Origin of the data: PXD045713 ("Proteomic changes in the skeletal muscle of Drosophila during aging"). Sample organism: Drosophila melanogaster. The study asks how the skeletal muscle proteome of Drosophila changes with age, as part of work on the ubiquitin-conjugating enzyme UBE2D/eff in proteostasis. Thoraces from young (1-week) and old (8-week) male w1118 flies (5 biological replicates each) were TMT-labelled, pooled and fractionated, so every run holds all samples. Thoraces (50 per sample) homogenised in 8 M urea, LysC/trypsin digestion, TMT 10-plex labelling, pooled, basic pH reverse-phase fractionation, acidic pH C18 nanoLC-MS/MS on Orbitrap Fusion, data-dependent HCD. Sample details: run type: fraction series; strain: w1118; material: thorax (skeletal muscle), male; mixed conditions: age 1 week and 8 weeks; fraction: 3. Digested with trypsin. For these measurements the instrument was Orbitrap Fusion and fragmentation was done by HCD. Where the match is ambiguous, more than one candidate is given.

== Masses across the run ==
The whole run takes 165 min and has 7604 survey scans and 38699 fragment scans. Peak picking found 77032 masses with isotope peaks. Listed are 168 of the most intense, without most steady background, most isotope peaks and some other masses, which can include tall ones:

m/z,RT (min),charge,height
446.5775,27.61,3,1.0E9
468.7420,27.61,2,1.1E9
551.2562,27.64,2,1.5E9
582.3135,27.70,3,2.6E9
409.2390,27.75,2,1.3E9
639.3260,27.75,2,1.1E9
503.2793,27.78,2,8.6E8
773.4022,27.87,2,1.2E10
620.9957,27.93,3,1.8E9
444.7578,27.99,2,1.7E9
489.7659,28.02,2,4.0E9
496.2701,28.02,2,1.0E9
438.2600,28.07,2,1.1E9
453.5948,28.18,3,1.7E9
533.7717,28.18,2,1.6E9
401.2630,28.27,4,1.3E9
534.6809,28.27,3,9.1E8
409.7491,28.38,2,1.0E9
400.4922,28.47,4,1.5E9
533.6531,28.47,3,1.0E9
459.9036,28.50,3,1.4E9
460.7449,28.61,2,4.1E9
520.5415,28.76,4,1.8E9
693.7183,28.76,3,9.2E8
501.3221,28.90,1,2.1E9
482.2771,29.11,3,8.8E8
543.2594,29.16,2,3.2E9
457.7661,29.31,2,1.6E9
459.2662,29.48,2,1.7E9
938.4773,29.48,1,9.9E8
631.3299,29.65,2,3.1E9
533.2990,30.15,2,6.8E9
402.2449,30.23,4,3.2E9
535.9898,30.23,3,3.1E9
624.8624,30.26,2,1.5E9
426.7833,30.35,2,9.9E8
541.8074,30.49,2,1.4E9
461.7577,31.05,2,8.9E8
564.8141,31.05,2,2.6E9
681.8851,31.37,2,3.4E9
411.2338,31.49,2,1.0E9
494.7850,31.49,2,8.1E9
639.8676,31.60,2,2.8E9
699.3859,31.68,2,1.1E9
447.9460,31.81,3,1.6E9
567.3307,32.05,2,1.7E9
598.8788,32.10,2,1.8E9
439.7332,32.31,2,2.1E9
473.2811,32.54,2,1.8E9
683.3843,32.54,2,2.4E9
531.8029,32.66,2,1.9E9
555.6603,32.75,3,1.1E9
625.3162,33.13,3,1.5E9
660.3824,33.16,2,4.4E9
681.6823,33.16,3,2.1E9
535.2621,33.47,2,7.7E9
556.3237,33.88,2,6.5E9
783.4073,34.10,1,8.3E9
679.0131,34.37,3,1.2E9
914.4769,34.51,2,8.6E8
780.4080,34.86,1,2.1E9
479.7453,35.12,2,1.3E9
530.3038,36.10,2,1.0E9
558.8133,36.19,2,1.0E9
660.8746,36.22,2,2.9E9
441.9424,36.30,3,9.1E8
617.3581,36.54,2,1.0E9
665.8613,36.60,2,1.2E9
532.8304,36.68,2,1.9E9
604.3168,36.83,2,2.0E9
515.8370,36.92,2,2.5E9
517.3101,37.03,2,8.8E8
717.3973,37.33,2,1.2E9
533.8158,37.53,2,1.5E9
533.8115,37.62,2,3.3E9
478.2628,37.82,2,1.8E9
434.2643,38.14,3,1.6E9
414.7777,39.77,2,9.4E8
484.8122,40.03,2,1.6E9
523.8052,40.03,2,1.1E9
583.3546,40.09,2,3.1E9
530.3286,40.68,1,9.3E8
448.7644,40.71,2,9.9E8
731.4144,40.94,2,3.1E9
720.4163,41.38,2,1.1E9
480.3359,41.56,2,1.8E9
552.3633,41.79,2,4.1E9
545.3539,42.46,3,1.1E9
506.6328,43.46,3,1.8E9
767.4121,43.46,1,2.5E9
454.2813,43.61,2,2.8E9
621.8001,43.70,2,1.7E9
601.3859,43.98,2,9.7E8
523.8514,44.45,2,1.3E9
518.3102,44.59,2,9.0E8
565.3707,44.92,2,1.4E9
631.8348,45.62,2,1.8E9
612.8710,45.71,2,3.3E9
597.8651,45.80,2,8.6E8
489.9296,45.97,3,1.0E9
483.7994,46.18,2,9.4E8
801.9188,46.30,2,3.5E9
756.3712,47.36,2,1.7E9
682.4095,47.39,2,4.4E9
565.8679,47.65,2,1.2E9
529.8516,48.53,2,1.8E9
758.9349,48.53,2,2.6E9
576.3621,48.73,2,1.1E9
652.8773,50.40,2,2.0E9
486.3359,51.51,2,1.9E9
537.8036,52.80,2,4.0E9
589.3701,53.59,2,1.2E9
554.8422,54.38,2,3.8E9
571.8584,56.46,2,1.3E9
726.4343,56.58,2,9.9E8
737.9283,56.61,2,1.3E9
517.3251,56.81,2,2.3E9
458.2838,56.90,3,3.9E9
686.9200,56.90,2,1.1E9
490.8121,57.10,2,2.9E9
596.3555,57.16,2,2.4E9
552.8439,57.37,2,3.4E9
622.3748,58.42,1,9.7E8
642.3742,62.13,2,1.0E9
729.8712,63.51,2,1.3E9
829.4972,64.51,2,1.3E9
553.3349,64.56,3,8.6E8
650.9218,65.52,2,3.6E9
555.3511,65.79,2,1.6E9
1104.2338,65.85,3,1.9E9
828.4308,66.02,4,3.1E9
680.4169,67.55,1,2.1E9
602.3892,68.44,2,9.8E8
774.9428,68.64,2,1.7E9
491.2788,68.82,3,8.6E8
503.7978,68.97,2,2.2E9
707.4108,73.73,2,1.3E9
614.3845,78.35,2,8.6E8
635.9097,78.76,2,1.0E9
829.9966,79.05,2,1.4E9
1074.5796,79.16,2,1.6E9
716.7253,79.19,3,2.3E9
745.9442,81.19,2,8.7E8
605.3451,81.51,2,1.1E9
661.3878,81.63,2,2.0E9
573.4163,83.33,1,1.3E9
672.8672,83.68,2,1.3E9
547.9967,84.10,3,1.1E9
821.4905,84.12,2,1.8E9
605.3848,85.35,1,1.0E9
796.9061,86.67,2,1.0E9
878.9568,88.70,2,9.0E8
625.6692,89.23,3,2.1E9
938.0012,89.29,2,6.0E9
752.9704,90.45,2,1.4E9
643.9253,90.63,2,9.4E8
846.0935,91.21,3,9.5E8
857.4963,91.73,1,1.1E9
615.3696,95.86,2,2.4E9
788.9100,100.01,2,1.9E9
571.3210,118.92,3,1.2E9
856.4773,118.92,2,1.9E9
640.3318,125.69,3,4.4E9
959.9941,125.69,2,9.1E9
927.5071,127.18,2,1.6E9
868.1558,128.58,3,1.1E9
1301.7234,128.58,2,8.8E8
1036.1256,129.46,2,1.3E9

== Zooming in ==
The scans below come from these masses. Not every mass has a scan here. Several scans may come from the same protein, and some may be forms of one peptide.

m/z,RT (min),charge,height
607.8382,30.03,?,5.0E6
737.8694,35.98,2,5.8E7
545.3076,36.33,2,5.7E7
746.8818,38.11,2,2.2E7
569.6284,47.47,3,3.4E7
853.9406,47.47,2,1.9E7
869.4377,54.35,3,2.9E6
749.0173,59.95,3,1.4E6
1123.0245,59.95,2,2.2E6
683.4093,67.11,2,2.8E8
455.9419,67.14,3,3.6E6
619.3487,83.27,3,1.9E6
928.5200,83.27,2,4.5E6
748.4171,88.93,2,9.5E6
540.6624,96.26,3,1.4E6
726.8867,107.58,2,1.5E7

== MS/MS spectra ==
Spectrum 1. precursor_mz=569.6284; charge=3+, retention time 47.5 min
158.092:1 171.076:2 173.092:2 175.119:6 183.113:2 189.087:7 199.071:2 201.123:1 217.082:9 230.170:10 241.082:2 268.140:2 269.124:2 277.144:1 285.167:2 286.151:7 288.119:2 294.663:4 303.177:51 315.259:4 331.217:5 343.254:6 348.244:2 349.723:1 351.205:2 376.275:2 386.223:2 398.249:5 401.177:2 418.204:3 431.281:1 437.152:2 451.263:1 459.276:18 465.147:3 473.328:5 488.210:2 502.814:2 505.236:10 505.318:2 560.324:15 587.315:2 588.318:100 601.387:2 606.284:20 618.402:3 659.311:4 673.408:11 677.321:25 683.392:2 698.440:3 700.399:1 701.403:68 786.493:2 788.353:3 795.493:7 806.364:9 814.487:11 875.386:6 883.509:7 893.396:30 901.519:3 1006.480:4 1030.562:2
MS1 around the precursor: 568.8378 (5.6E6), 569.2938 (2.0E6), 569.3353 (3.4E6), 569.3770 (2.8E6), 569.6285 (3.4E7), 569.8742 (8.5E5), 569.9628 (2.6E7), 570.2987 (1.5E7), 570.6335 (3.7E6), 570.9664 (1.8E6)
Plausible peptides:
* [TMT6plex]-TQELISEATSDQR (99%)
Protein: SD07787p (Mipep, Q8T8Q1)
Matched peaks: y1-NH3 158.092; int TS-H2O 171.076; int AT 173.092; y1 175.119; int IS-H2O 183.113; int TS 189.087; int SE-H2O 199.071; int IS 201.123; int SE 217.082; cleaved tag 230.170; y2-H2O 285.167; y2-NH3 286.151; int SEA 288.119; y2 303.177; b1 331.217; y3-NH3 401.177; y3 418.204; a2 431.281; b2 459.276; y4-NH3 488.210; y4 505.236; a3 560.324; b3 588.318; y5 606.284; y6-H2O 659.311; a4 673.408; y6 677.321; b4-H2O 683.392; b4 701.403; a5 786.493; y7-H2O 788.353; y7 806.364; b5 814.487; y8-H2O 875.386; b6-H2O 883.509; y8 893.396; b6 901.519; y9 1006.480; b7 1030.562

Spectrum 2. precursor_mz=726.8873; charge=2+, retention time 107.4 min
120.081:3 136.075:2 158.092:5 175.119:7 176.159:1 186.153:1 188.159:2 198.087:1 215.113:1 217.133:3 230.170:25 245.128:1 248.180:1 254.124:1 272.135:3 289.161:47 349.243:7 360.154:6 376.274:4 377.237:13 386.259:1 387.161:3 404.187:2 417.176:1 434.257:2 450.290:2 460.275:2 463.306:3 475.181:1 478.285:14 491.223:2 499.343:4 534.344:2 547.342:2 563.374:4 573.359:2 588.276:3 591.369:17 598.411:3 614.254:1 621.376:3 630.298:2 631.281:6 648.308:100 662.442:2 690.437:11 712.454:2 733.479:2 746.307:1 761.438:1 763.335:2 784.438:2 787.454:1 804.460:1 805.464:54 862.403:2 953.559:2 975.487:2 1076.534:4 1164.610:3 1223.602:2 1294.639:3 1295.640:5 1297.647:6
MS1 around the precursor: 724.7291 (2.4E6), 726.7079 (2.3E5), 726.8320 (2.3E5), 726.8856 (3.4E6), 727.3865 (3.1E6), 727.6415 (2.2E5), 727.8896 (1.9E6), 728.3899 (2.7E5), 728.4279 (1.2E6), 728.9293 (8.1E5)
Plausible peptides:
* [TMT6plex]-FTLVDPFDGGR (99%)
Protein: EG:100G10.7 protein (Spg7, O76867)
Matched peaks: immonium F 120.081; y1-NH3 158.092; y1 175.119; y2-NH3 215.113; int PF-CO 217.133; cleaved tag 230.170; int PF 245.128; y3-NH3 272.135; y3 289.161; a1 349.243; int DPF 360.154; b1 377.237; y4-NH3 387.161; y4 404.187; int PFDG 417.176; a2 450.290; b2-H2O 460.275; int DPFD 475.181; b2 478.285; a3 563.374; b3-H2O 573.359; b3 591.369; y6-H2O 630.298; y6-NH3 631.281; y6 648.308; a4 662.442; b4 690.437; y7-NH3 746.307; y7 763.335; b5-H2O 787.454; b5 805.464; y8 862.403; y9 975.487; y10 1076.534; b8 1164.610

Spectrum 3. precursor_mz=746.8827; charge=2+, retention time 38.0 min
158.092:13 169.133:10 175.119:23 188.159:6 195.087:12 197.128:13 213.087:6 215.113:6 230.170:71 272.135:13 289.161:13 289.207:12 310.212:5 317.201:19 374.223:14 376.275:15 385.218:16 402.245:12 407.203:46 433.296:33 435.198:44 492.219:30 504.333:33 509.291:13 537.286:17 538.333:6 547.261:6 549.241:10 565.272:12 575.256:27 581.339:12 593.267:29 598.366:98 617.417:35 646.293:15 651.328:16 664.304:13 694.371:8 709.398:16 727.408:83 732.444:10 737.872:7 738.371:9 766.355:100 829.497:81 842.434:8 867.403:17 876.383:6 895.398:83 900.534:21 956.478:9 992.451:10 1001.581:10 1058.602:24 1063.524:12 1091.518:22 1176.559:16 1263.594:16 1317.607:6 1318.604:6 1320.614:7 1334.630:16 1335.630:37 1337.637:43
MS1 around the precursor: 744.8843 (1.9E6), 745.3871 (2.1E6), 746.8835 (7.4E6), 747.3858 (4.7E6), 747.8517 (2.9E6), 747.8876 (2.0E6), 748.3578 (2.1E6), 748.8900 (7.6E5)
Plausible peptides:
* [TMT6plex]-SGYNDEPVLGGR (99%)
Protein: Thin, isoform C (tn, B7YZK8)
Matched peaks: y1-NH3 158.092; int PV-CO 169.133; y1 175.119; int PV 197.128; y2-NH3 215.113; cleaved tag 230.170; y3-NH3 272.135; y3 289.161; a1 289.207; int PVL 310.212; b1 317.201; b2 374.223; y4-NH3 385.218; y4 402.245; a3 509.291; b3 537.286; y6-NH3 581.339; y6 598.366; b4 651.328; y7-H2O 709.398; y7 727.408; parent-H2O^2 737.872; parent-NH3^2 738.371; b5 766.355; y8 842.434; a6 867.403; b6 895.398; y9 956.478; b7 992.451; a8 1063.524; b8 1091.518; y11 1176.559

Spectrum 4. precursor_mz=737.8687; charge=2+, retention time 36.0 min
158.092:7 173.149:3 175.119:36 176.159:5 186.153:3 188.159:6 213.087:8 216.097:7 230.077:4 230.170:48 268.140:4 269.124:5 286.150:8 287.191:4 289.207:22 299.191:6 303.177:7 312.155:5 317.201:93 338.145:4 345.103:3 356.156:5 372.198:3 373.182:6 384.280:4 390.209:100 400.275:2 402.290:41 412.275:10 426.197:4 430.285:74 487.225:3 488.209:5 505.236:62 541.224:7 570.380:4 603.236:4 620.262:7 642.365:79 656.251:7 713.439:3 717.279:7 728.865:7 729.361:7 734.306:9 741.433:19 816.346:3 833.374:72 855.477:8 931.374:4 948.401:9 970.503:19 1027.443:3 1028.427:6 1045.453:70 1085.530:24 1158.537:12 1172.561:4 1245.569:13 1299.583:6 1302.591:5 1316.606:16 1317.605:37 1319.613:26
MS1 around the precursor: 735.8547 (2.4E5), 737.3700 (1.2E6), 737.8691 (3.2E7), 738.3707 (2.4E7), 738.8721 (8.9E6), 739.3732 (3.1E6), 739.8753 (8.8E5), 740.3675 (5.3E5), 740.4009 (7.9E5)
Plausible peptides:
* [TMT6plex]-SLPDVNDDSQR (99%)
Protein: Sinuous (sinu, Q9VRM3)
Matched peaks: y1-NH3 158.092; y1 175.119; int PD 213.087; int SQ 216.097; int ND 230.077; cleaved tag 230.170; y2-NH3 286.150; a1 289.207; y2 303.177; int PDV 312.155; b1 317.201; int NDD 345.103; y3-H2O 372.198; y3-NH3 373.182; y3 390.209; a2 402.290; b2-H2O 412.275; int PDVN 426.197; b2 430.285; y4-H2O 487.225; y4-NH3 488.209; y4 505.236; int PDVND 541.224; y5-NH3 603.236; y5 620.262; b4 642.365; int PDVNDD 656.251; a5 713.439; y6-NH3 717.279; parent-H2O^2 728.865; parent-NH3^2 729.361; y6 734.306; b5 741.433; y7-NH3 816.346; y7 833.374; b6 855.477; y8-NH3 931.374; y8 948.401; b7 970.503; y9-H2O 1027.443; y9-NH3 1028.427; y9 1045.453; b8 1085.530; y10 1158.537; b9 1172.561

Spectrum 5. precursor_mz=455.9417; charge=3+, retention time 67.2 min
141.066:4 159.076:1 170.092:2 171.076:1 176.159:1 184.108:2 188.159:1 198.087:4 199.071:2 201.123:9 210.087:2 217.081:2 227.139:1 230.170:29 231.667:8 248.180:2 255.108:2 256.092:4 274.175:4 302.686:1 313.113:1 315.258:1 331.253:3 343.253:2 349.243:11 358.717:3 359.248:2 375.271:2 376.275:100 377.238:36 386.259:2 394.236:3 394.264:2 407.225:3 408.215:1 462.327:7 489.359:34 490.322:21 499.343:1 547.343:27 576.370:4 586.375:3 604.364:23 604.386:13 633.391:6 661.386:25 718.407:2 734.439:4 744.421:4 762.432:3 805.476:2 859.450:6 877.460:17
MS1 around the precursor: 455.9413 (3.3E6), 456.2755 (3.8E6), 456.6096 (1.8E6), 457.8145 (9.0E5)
Plausible peptides:
* [TMT6plex]-FIGGGTDIK[TMT6plex] (99%)
Protein: Glutaredoxin-2, mitochondrial (Grx1, Q9VVT6)
Matched peaks: int GT-H2O 141.066; int GT 159.076; int TD-H2O 199.071; int TD 217.081; cleaved tag 230.170; a1 349.243; y1-NH3 359.248; y1 376.275; b1 377.238; a2 462.327; y2 489.359; b2 490.322; b3 547.343; a4 576.370; y3-H2O 586.375; b4 604.364; y3 604.386; a5 633.391; b5 661.386; a6 734.439; b6-H2O 744.421; b6 762.432; b7-H2O 859.450; b7 877.460

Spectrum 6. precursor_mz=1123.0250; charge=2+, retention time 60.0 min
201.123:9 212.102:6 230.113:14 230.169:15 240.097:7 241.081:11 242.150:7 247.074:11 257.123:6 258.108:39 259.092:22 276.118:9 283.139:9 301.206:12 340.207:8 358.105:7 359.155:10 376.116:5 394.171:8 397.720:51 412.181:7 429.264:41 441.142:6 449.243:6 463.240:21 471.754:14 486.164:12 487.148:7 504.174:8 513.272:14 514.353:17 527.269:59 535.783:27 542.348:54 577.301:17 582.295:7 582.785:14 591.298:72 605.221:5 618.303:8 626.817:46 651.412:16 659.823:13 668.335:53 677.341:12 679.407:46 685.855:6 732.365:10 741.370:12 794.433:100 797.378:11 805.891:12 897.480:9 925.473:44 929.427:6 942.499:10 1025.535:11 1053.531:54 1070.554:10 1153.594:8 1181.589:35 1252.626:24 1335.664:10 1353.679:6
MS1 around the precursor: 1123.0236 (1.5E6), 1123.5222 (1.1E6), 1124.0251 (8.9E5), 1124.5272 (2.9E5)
Plausible peptides:
* [TMT6plex]-AQLHDMQQATQEMDIQE (99%)
Protein: Rab proteins geranylgeranyltransferase component A (Rep, Q9V8W3)
Matched peaks: int TQ-H2O 212.102; int TQ 230.113; cleaved tag 230.169; int QL 242.150; int DM 247.074; int QQ 257.123; y2-H2O 258.108; y2-NH3 259.092; y2 276.118; b1 301.206; int EMD-H2O 358.105; int TQE 359.155; int EMD 376.116; b2 429.264; int QEMD 504.174; a3 514.353; b3 542.348; b8-H2O^2 582.295; b8-NH3^2 582.785; b8^2 591.298; b9-NH3^2 618.303; b9^2 626.817; a4 651.412; b10-H2O^2 668.335; b10^2 677.341; b4 679.407; b11-H2O^2 732.365; b11^2 741.370; b5 794.433; b12-NH3^2 797.378; b12^2 805.891; a6 897.480; b6 925.473; a7 1025.535; b7 1053.531; a8 1153.594; b8 1181.589; b9 1252.626; b10-H2O 1335.664; b10 1353.679

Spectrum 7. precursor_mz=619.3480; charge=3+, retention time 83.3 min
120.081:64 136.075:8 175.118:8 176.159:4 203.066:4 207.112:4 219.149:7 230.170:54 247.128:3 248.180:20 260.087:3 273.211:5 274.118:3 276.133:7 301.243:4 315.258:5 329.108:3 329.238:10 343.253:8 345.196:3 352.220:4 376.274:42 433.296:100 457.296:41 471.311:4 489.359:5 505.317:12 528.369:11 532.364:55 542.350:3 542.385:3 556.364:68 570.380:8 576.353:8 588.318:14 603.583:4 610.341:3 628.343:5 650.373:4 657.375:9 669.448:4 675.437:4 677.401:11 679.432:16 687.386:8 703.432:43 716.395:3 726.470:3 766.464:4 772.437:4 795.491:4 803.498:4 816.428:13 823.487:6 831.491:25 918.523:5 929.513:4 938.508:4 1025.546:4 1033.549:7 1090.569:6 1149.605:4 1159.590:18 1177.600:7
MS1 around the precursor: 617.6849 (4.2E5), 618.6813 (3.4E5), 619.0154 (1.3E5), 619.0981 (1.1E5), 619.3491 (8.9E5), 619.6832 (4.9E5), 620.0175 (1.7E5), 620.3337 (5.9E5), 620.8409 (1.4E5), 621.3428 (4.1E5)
Plausible peptides:
* [TMT6plex]-VQVFQSDGSFVGK[TMT6plex] (99%)
Protein: Thin, isoform C (tn, B7YZK8)
Matched peaks: immonium F 120.081; int SD 203.066; cleaved tag 230.170; int SDG 260.087; int FQ 276.133; a1 301.243; b1 329.238; y1 376.274; y2 433.296; b2 457.296; a3 528.369; y3 532.364; b3 556.364; a4 675.437; y4 679.432; b4 703.432; y5 766.464; a5 803.498; y6 823.487; b5 831.491; b6 918.523; y7 938.508; y8 1025.546; b7 1033.549; b8 1090.569; a9 1149.605; b9-H2O 1159.590; b9 1177.600

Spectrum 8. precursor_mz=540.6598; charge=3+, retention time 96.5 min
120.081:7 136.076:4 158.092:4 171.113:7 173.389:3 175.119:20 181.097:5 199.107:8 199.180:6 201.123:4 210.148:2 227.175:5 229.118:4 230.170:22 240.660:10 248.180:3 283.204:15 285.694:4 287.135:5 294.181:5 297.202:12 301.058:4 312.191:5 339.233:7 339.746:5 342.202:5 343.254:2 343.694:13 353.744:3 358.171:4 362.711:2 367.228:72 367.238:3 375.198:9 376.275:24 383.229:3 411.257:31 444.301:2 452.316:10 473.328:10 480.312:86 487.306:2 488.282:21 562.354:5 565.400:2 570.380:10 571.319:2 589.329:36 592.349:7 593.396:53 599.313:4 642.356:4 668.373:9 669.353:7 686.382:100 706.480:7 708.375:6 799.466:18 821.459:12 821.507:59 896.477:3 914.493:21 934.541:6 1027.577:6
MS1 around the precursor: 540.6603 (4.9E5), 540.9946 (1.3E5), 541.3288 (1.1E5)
Plausible peptides:
* [TMT6plex]-HILIDLPTLAER (99%)
Protein: EG:100G10.7 protein (Spg7, O76867)
Matched peaks: y1-NH3 158.092; int PT-CO 171.113; y1 175.119; int PT-H2O 181.097; int PT 199.107; int IL-CO 199.180; int ID-CO 201.123; int IL 227.175; int ID 229.118; cleaved tag 230.170; b2^2 240.660; y2-NH3 287.135; int LPT-H2O 294.181; b3^2 297.202; int LPT 312.191; a1 339.233; int LID 342.202; y6^2 343.694; b4^2 353.744; y3-NH3 358.171; b1 367.228; y3 375.198; int PTLA 383.229; b5^2 411.257; a2 452.316; b2 480.312; y4 488.282; a3 565.400; y5-H2O 571.319; y5 589.329; b3 593.396; y6-H2O 668.373; y6-NH3 669.353; y6 686.382; b4 706.480; y7 799.466; b5 821.507; y8-H2O 896.477; y8 914.493; y9 1027.577

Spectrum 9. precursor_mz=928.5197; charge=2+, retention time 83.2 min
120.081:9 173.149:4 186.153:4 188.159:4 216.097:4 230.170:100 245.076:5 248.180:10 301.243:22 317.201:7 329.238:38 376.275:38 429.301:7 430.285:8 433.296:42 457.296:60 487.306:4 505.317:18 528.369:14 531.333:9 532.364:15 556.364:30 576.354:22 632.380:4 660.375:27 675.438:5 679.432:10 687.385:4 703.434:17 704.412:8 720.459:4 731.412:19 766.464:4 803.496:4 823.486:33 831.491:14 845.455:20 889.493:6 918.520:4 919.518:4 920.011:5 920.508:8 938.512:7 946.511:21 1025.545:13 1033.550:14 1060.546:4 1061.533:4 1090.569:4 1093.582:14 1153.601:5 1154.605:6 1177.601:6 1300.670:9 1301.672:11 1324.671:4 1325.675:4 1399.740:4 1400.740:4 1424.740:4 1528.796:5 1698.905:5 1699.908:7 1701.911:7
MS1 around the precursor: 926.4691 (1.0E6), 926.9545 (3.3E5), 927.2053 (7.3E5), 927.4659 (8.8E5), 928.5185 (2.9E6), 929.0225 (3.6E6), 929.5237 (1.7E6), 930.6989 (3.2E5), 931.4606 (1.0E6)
Same neutral mass as scan 7, in a different charge state and at about the same time. The peaks in common include that scan's y1, y2, y3, y4, y5, y6, y7 and y8.
Plausible peptides:
* [TMT6plex]-VQVFQSDGSFVGK[TMT6plex] (99%)
Protein: Thin, isoform C (tn, B7YZK8)
Matched peaks: immonium F 120.081; int QS 216.097; cleaved tag 230.170; a1 301.243; b1 329.238; y1 376.275; a2 429.301; y2 433.296; b2 457.296; a3 528.369; y3 532.364; b3 556.364; a4 675.438; y4 679.432; b4 703.434; y5 766.464; a5 803.496; y6 823.486; b5 831.491; b6 918.520; parent-H2O^2 919.518; parent-NH3^2 920.011; y7-H2O 920.508; y7 938.512; y8 1025.545; b7 1033.550; b8 1090.569; y9 1153.601; y9+i 1154.605; b9 1177.601; y10 1300.670; y10+i 1301.672; b10 1324.671; b10+i 1325.675; y11 1399.740; y11+i 1400.740

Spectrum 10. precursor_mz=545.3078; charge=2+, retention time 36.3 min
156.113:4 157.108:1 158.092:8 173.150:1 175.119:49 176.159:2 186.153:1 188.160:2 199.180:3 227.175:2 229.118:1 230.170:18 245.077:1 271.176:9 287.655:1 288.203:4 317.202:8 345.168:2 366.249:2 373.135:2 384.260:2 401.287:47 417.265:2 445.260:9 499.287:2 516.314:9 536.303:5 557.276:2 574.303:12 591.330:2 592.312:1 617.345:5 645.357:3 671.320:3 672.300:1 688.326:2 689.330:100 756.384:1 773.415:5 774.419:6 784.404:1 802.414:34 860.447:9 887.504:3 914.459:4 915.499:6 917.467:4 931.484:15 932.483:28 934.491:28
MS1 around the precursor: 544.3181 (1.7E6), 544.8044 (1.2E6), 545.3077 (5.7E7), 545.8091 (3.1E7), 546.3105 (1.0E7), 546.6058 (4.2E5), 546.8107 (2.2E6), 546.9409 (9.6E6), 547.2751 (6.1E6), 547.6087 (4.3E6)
Plausible peptides:
* [TMT6plex]-SQEDLLR (99%)
Protein: SD07787p (Mipep, Q8T8Q1)
Matched peaks: y1-H2O 157.108; y1-NH3 158.092; y1 175.119; int LL-CO 199.180; int LL 227.175; int DL 229.118; cleaved tag 230.170; int ED 245.077; y2-NH3 271.176; y2 288.203; b1 317.202; int QED 373.135; y3-NH3 384.260; y3 401.287; a2 417.265; b2 445.260; y4-NH3 499.287; y4 516.314; parent-H2O^2 536.303; b3-NH3 557.276; b3 574.303; y5 645.357; b4-H2O 671.320; b4-NH3 672.300; b4 689.330; y6-NH3 756.384; y6 773.415; a5 774.419; b5-H2O 784.404; b5 802.414; a6 887.504; b6 915.499

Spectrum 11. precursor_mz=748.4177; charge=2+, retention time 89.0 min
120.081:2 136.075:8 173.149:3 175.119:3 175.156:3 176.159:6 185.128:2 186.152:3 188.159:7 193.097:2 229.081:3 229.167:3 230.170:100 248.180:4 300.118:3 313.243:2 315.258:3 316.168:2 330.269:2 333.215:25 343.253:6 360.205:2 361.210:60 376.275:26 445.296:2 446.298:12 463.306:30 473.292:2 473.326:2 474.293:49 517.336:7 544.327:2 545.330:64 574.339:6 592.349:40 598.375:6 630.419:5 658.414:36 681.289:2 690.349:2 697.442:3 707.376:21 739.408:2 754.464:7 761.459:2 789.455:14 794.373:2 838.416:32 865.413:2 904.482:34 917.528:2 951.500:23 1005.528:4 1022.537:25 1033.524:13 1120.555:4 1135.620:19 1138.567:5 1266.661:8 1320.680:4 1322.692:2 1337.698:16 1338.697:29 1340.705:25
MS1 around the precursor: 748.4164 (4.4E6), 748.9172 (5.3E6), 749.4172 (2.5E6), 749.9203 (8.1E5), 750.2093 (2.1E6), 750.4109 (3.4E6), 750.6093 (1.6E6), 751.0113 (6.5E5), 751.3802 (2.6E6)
Plausible peptides:
* [TMT6plex]-MLALMDESK[TMT6plex] (99%)
Protein: Synaptosomal-associated protein (Snap24, Q9VH76)
Matched peaks: int LA 185.128; cleaved tag 230.170; int ALM 316.168; a1 333.215; b1 361.210; y1 376.275; y2-H2O 445.296; a2 446.298; y2 463.306; b2 474.293; a3 517.336; b3 545.330; y3-H2O 574.339; y3 592.349; a4 630.419; b4 658.414; y4-NH3 690.349; y4 707.376; parent-H2O^2 739.408; a5 761.459; b5 789.455; y5 838.416; b6 904.482; y6 951.500; a7 1005.528; y7 1022.537; b7 1033.524; b8 1120.555; y8 1135.620

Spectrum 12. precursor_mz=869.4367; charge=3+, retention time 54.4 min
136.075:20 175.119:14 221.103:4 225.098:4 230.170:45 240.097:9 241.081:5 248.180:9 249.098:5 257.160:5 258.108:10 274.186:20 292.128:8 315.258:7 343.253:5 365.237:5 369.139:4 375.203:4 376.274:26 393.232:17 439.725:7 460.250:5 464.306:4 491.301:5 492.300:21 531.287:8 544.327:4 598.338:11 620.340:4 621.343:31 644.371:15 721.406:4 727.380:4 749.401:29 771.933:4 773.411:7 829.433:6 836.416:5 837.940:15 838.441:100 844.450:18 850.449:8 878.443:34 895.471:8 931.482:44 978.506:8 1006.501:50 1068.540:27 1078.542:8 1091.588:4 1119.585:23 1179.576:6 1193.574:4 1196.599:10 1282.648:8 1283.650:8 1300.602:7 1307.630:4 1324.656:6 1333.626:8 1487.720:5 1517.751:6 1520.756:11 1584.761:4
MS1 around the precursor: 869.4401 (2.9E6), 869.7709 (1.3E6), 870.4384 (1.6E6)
Plausible peptides:
* [TMT6plex]-YVEQEQLYQQHSAELAGEVR (99%)
Protein: LD18032p (CG17465, Q9VIK7)
Matched peaks: immonium Y 136.075; y1 175.119; int HS 225.098; cleaved tag 230.170; int EQ-H2O 240.097; y2-NH3 257.160; int EQ 258.108; y2 274.186; int YQ 292.128; a1 365.237; b1 393.232; y4 460.250; a2 464.306; b2 492.300; y5 531.287; b3 621.343; y6 644.371; a4 721.406; b4 749.401; y7 773.411; y8 844.450; a5 850.449; b5 878.443; y9 931.482; a6 978.506; b6 1006.501; y10 1068.540; a7 1091.588; b7 1119.585; y11-NH3 1179.576; y11 1196.599; b8 1282.648; b8+i 1283.650; y12-NH3 1307.630; y12 1324.656; y13 1487.720; b10-H2O 1520.756

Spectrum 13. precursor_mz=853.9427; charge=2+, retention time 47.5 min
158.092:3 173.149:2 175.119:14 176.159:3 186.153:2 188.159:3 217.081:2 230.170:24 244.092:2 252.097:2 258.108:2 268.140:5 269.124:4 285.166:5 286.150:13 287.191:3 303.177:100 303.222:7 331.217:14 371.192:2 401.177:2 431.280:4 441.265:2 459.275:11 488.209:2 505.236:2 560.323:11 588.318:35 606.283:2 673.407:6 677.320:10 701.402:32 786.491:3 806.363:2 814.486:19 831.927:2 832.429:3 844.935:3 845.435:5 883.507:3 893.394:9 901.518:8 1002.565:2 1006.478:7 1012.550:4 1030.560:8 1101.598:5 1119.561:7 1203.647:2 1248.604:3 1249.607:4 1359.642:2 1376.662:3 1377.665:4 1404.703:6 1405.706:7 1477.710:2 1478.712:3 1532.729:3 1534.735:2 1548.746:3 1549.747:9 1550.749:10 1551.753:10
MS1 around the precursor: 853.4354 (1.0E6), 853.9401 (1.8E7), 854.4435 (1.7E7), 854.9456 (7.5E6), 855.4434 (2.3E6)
The same neutral mass as scan 1, at another charge and at about the same time. Recurring here: that scan's y1, y2, y4, y5, y6, y7, y8 and y9.
Plausible peptides:
* [TMT6plex]-TQELISEATSDQR (99%)
Protein: SD07787p (Mipep, Q8T8Q1)
Matched peaks: y1-NH3 158.092; y1 175.119; int SE 217.081; cleaved tag 230.170; int DQ 244.092; int QE 258.108; y2-H2O 285.166; y2-NH3 286.150; y2 303.177; a1 303.222; b1 331.217; int QEL 371.192; y3-NH3 401.177; a2 431.280; b2-H2O 441.265; b2 459.275; y4-NH3 488.209; y4 505.236; a3 560.323; b3 588.318; y5 606.283; a4 673.407; y6 677.320; b4 701.402; a5 786.491; y7 806.363; b5 814.486; parent-H2O^2 844.935; parent-H2O^2+i 845.435; b6-H2O 883.507; y8 893.394; b6 901.518; a7 1002.565; y9 1006.478; b7-H2O 1012.550; b7 1030.560; b8 1101.598; y10 1119.561; y11 1248.604; y11+i 1249.607; y12-NH3 1359.642; y12 1376.662; y12+i 1377.665; b11 1404.703; b11+i 1405.706

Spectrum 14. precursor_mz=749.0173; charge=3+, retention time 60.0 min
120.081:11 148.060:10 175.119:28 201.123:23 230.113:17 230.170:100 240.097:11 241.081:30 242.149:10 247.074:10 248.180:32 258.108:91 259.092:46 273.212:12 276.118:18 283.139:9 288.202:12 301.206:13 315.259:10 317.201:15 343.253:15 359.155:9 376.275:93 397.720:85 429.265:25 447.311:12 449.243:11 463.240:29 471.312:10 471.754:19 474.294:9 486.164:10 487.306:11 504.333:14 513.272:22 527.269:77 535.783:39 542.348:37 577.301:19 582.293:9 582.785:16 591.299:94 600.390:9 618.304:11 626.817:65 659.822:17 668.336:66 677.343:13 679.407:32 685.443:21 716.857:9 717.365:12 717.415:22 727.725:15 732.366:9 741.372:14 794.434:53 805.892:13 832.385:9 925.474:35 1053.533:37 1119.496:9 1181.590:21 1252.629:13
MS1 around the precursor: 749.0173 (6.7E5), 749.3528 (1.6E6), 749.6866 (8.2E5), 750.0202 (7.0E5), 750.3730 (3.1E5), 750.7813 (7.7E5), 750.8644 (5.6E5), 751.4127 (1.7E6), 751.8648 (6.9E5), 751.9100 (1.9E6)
The same neutral mass as scan 6, at another charge and at about the same time. The peaks in common include that scan's b8, b8^2, b9, b9^2, b10^2, b11^2, b12^2 and y2.
Plausible peptides:
* [TMT6plex]-AQLHDMQQATQEMDIQE (99%)
Protein: Rab proteins geranylgeranyltransferase component A (Rep, Q9V8W3)
Matched peaks: y1 148.060; int TQ 230.113; cleaved tag 230.170; int QL 242.149; int DM 247.074; y2-H2O 258.108; y2-NH3 259.092; a1 273.212; y2 276.118; b1 301.206; int TQE 359.155; b5^2 397.720; b2 429.265; b6^2 463.240; b7^2 527.269; b3 542.348; b8-H2O^2 582.293; b8-NH3^2 582.785; b8^2 591.299; b9-NH3^2 618.304; b9^2 626.817; b10-H2O^2 668.336; b10^2 677.343; b4 679.407; b11-H2O^2 732.366; b11^2 741.372; b5 794.434; b12^2 805.892; b6 925.474; b7 1053.533; b8 1181.590; b9 1252.629

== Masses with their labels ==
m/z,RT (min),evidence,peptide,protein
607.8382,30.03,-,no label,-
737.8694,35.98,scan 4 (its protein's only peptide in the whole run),[TMT6plex]-SLPDVNDDSQR,sinu (rests on one peptide)
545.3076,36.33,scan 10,[TMT6plex]-SQEDLLR,Mipep
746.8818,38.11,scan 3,[TMT6plex]-SGYNDEPVLGGR,"Thin, isoform C (B7YZK8)"
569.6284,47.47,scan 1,[TMT6plex]-TQELISEATSDQR,Mipep
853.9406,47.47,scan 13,[TMT6plex]-TQELISEATSDQR,Mipep
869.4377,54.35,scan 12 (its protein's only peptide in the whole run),[TMT6plex]-YVEQEQLYQQHSAELAGEVR,LD18032p (Q9VIK7) (rests on one peptide)
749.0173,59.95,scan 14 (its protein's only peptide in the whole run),[TMT6plex]-AQLHDMQQATQEMDIQE,Rep (rests on one peptide)
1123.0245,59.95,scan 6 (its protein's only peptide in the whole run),[TMT6plex]-AQLHDMQQATQEMDIQE,Rep (rests on one peptide)
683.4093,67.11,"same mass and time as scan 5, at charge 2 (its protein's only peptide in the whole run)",[TMT6plex]-FIGGGTDIK[TMT6plex],Grx1 (rests on one peptide)
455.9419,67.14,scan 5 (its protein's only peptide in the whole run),[TMT6plex]-FIGGGTDIK[TMT6plex],Grx1 (rests on one peptide)
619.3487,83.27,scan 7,[TMT6plex]-VQVFQSDGSFVGK[TMT6plex],"Thin, isoform C (B7YZK8)"
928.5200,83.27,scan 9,[TMT6plex]-VQVFQSDGSFVGK[TMT6plex],"Thin, isoform C (B7YZK8)"
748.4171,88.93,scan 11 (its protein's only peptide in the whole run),[TMT6plex]-MLALMDESK[TMT6plex],Snap24 (rests on one peptide)
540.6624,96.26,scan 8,[TMT6plex]-HILIDLPTLAER,Spg7
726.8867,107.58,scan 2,[TMT6plex]-FTLVDPFDGGR,Spg7

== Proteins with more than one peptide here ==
- Scans 1, 10 and 13: 2 peptides of SD07787p (Mipep, Q8T8Q1). These scans cover residues 70-82 and 258-264 of its 699 residues.
- Scans 2 and 8: 2 peptides of EG:100G10.7 protein (Spg7, O76867). These scans cover residues 326-336 and 508-519 of its 819 residues.
- Scans 3, 7 and 9: 2 peptides of Thin, isoform C (tn, B7YZK8). These scans cover residues 337-348 and 1373-1385 of its 1517 residues.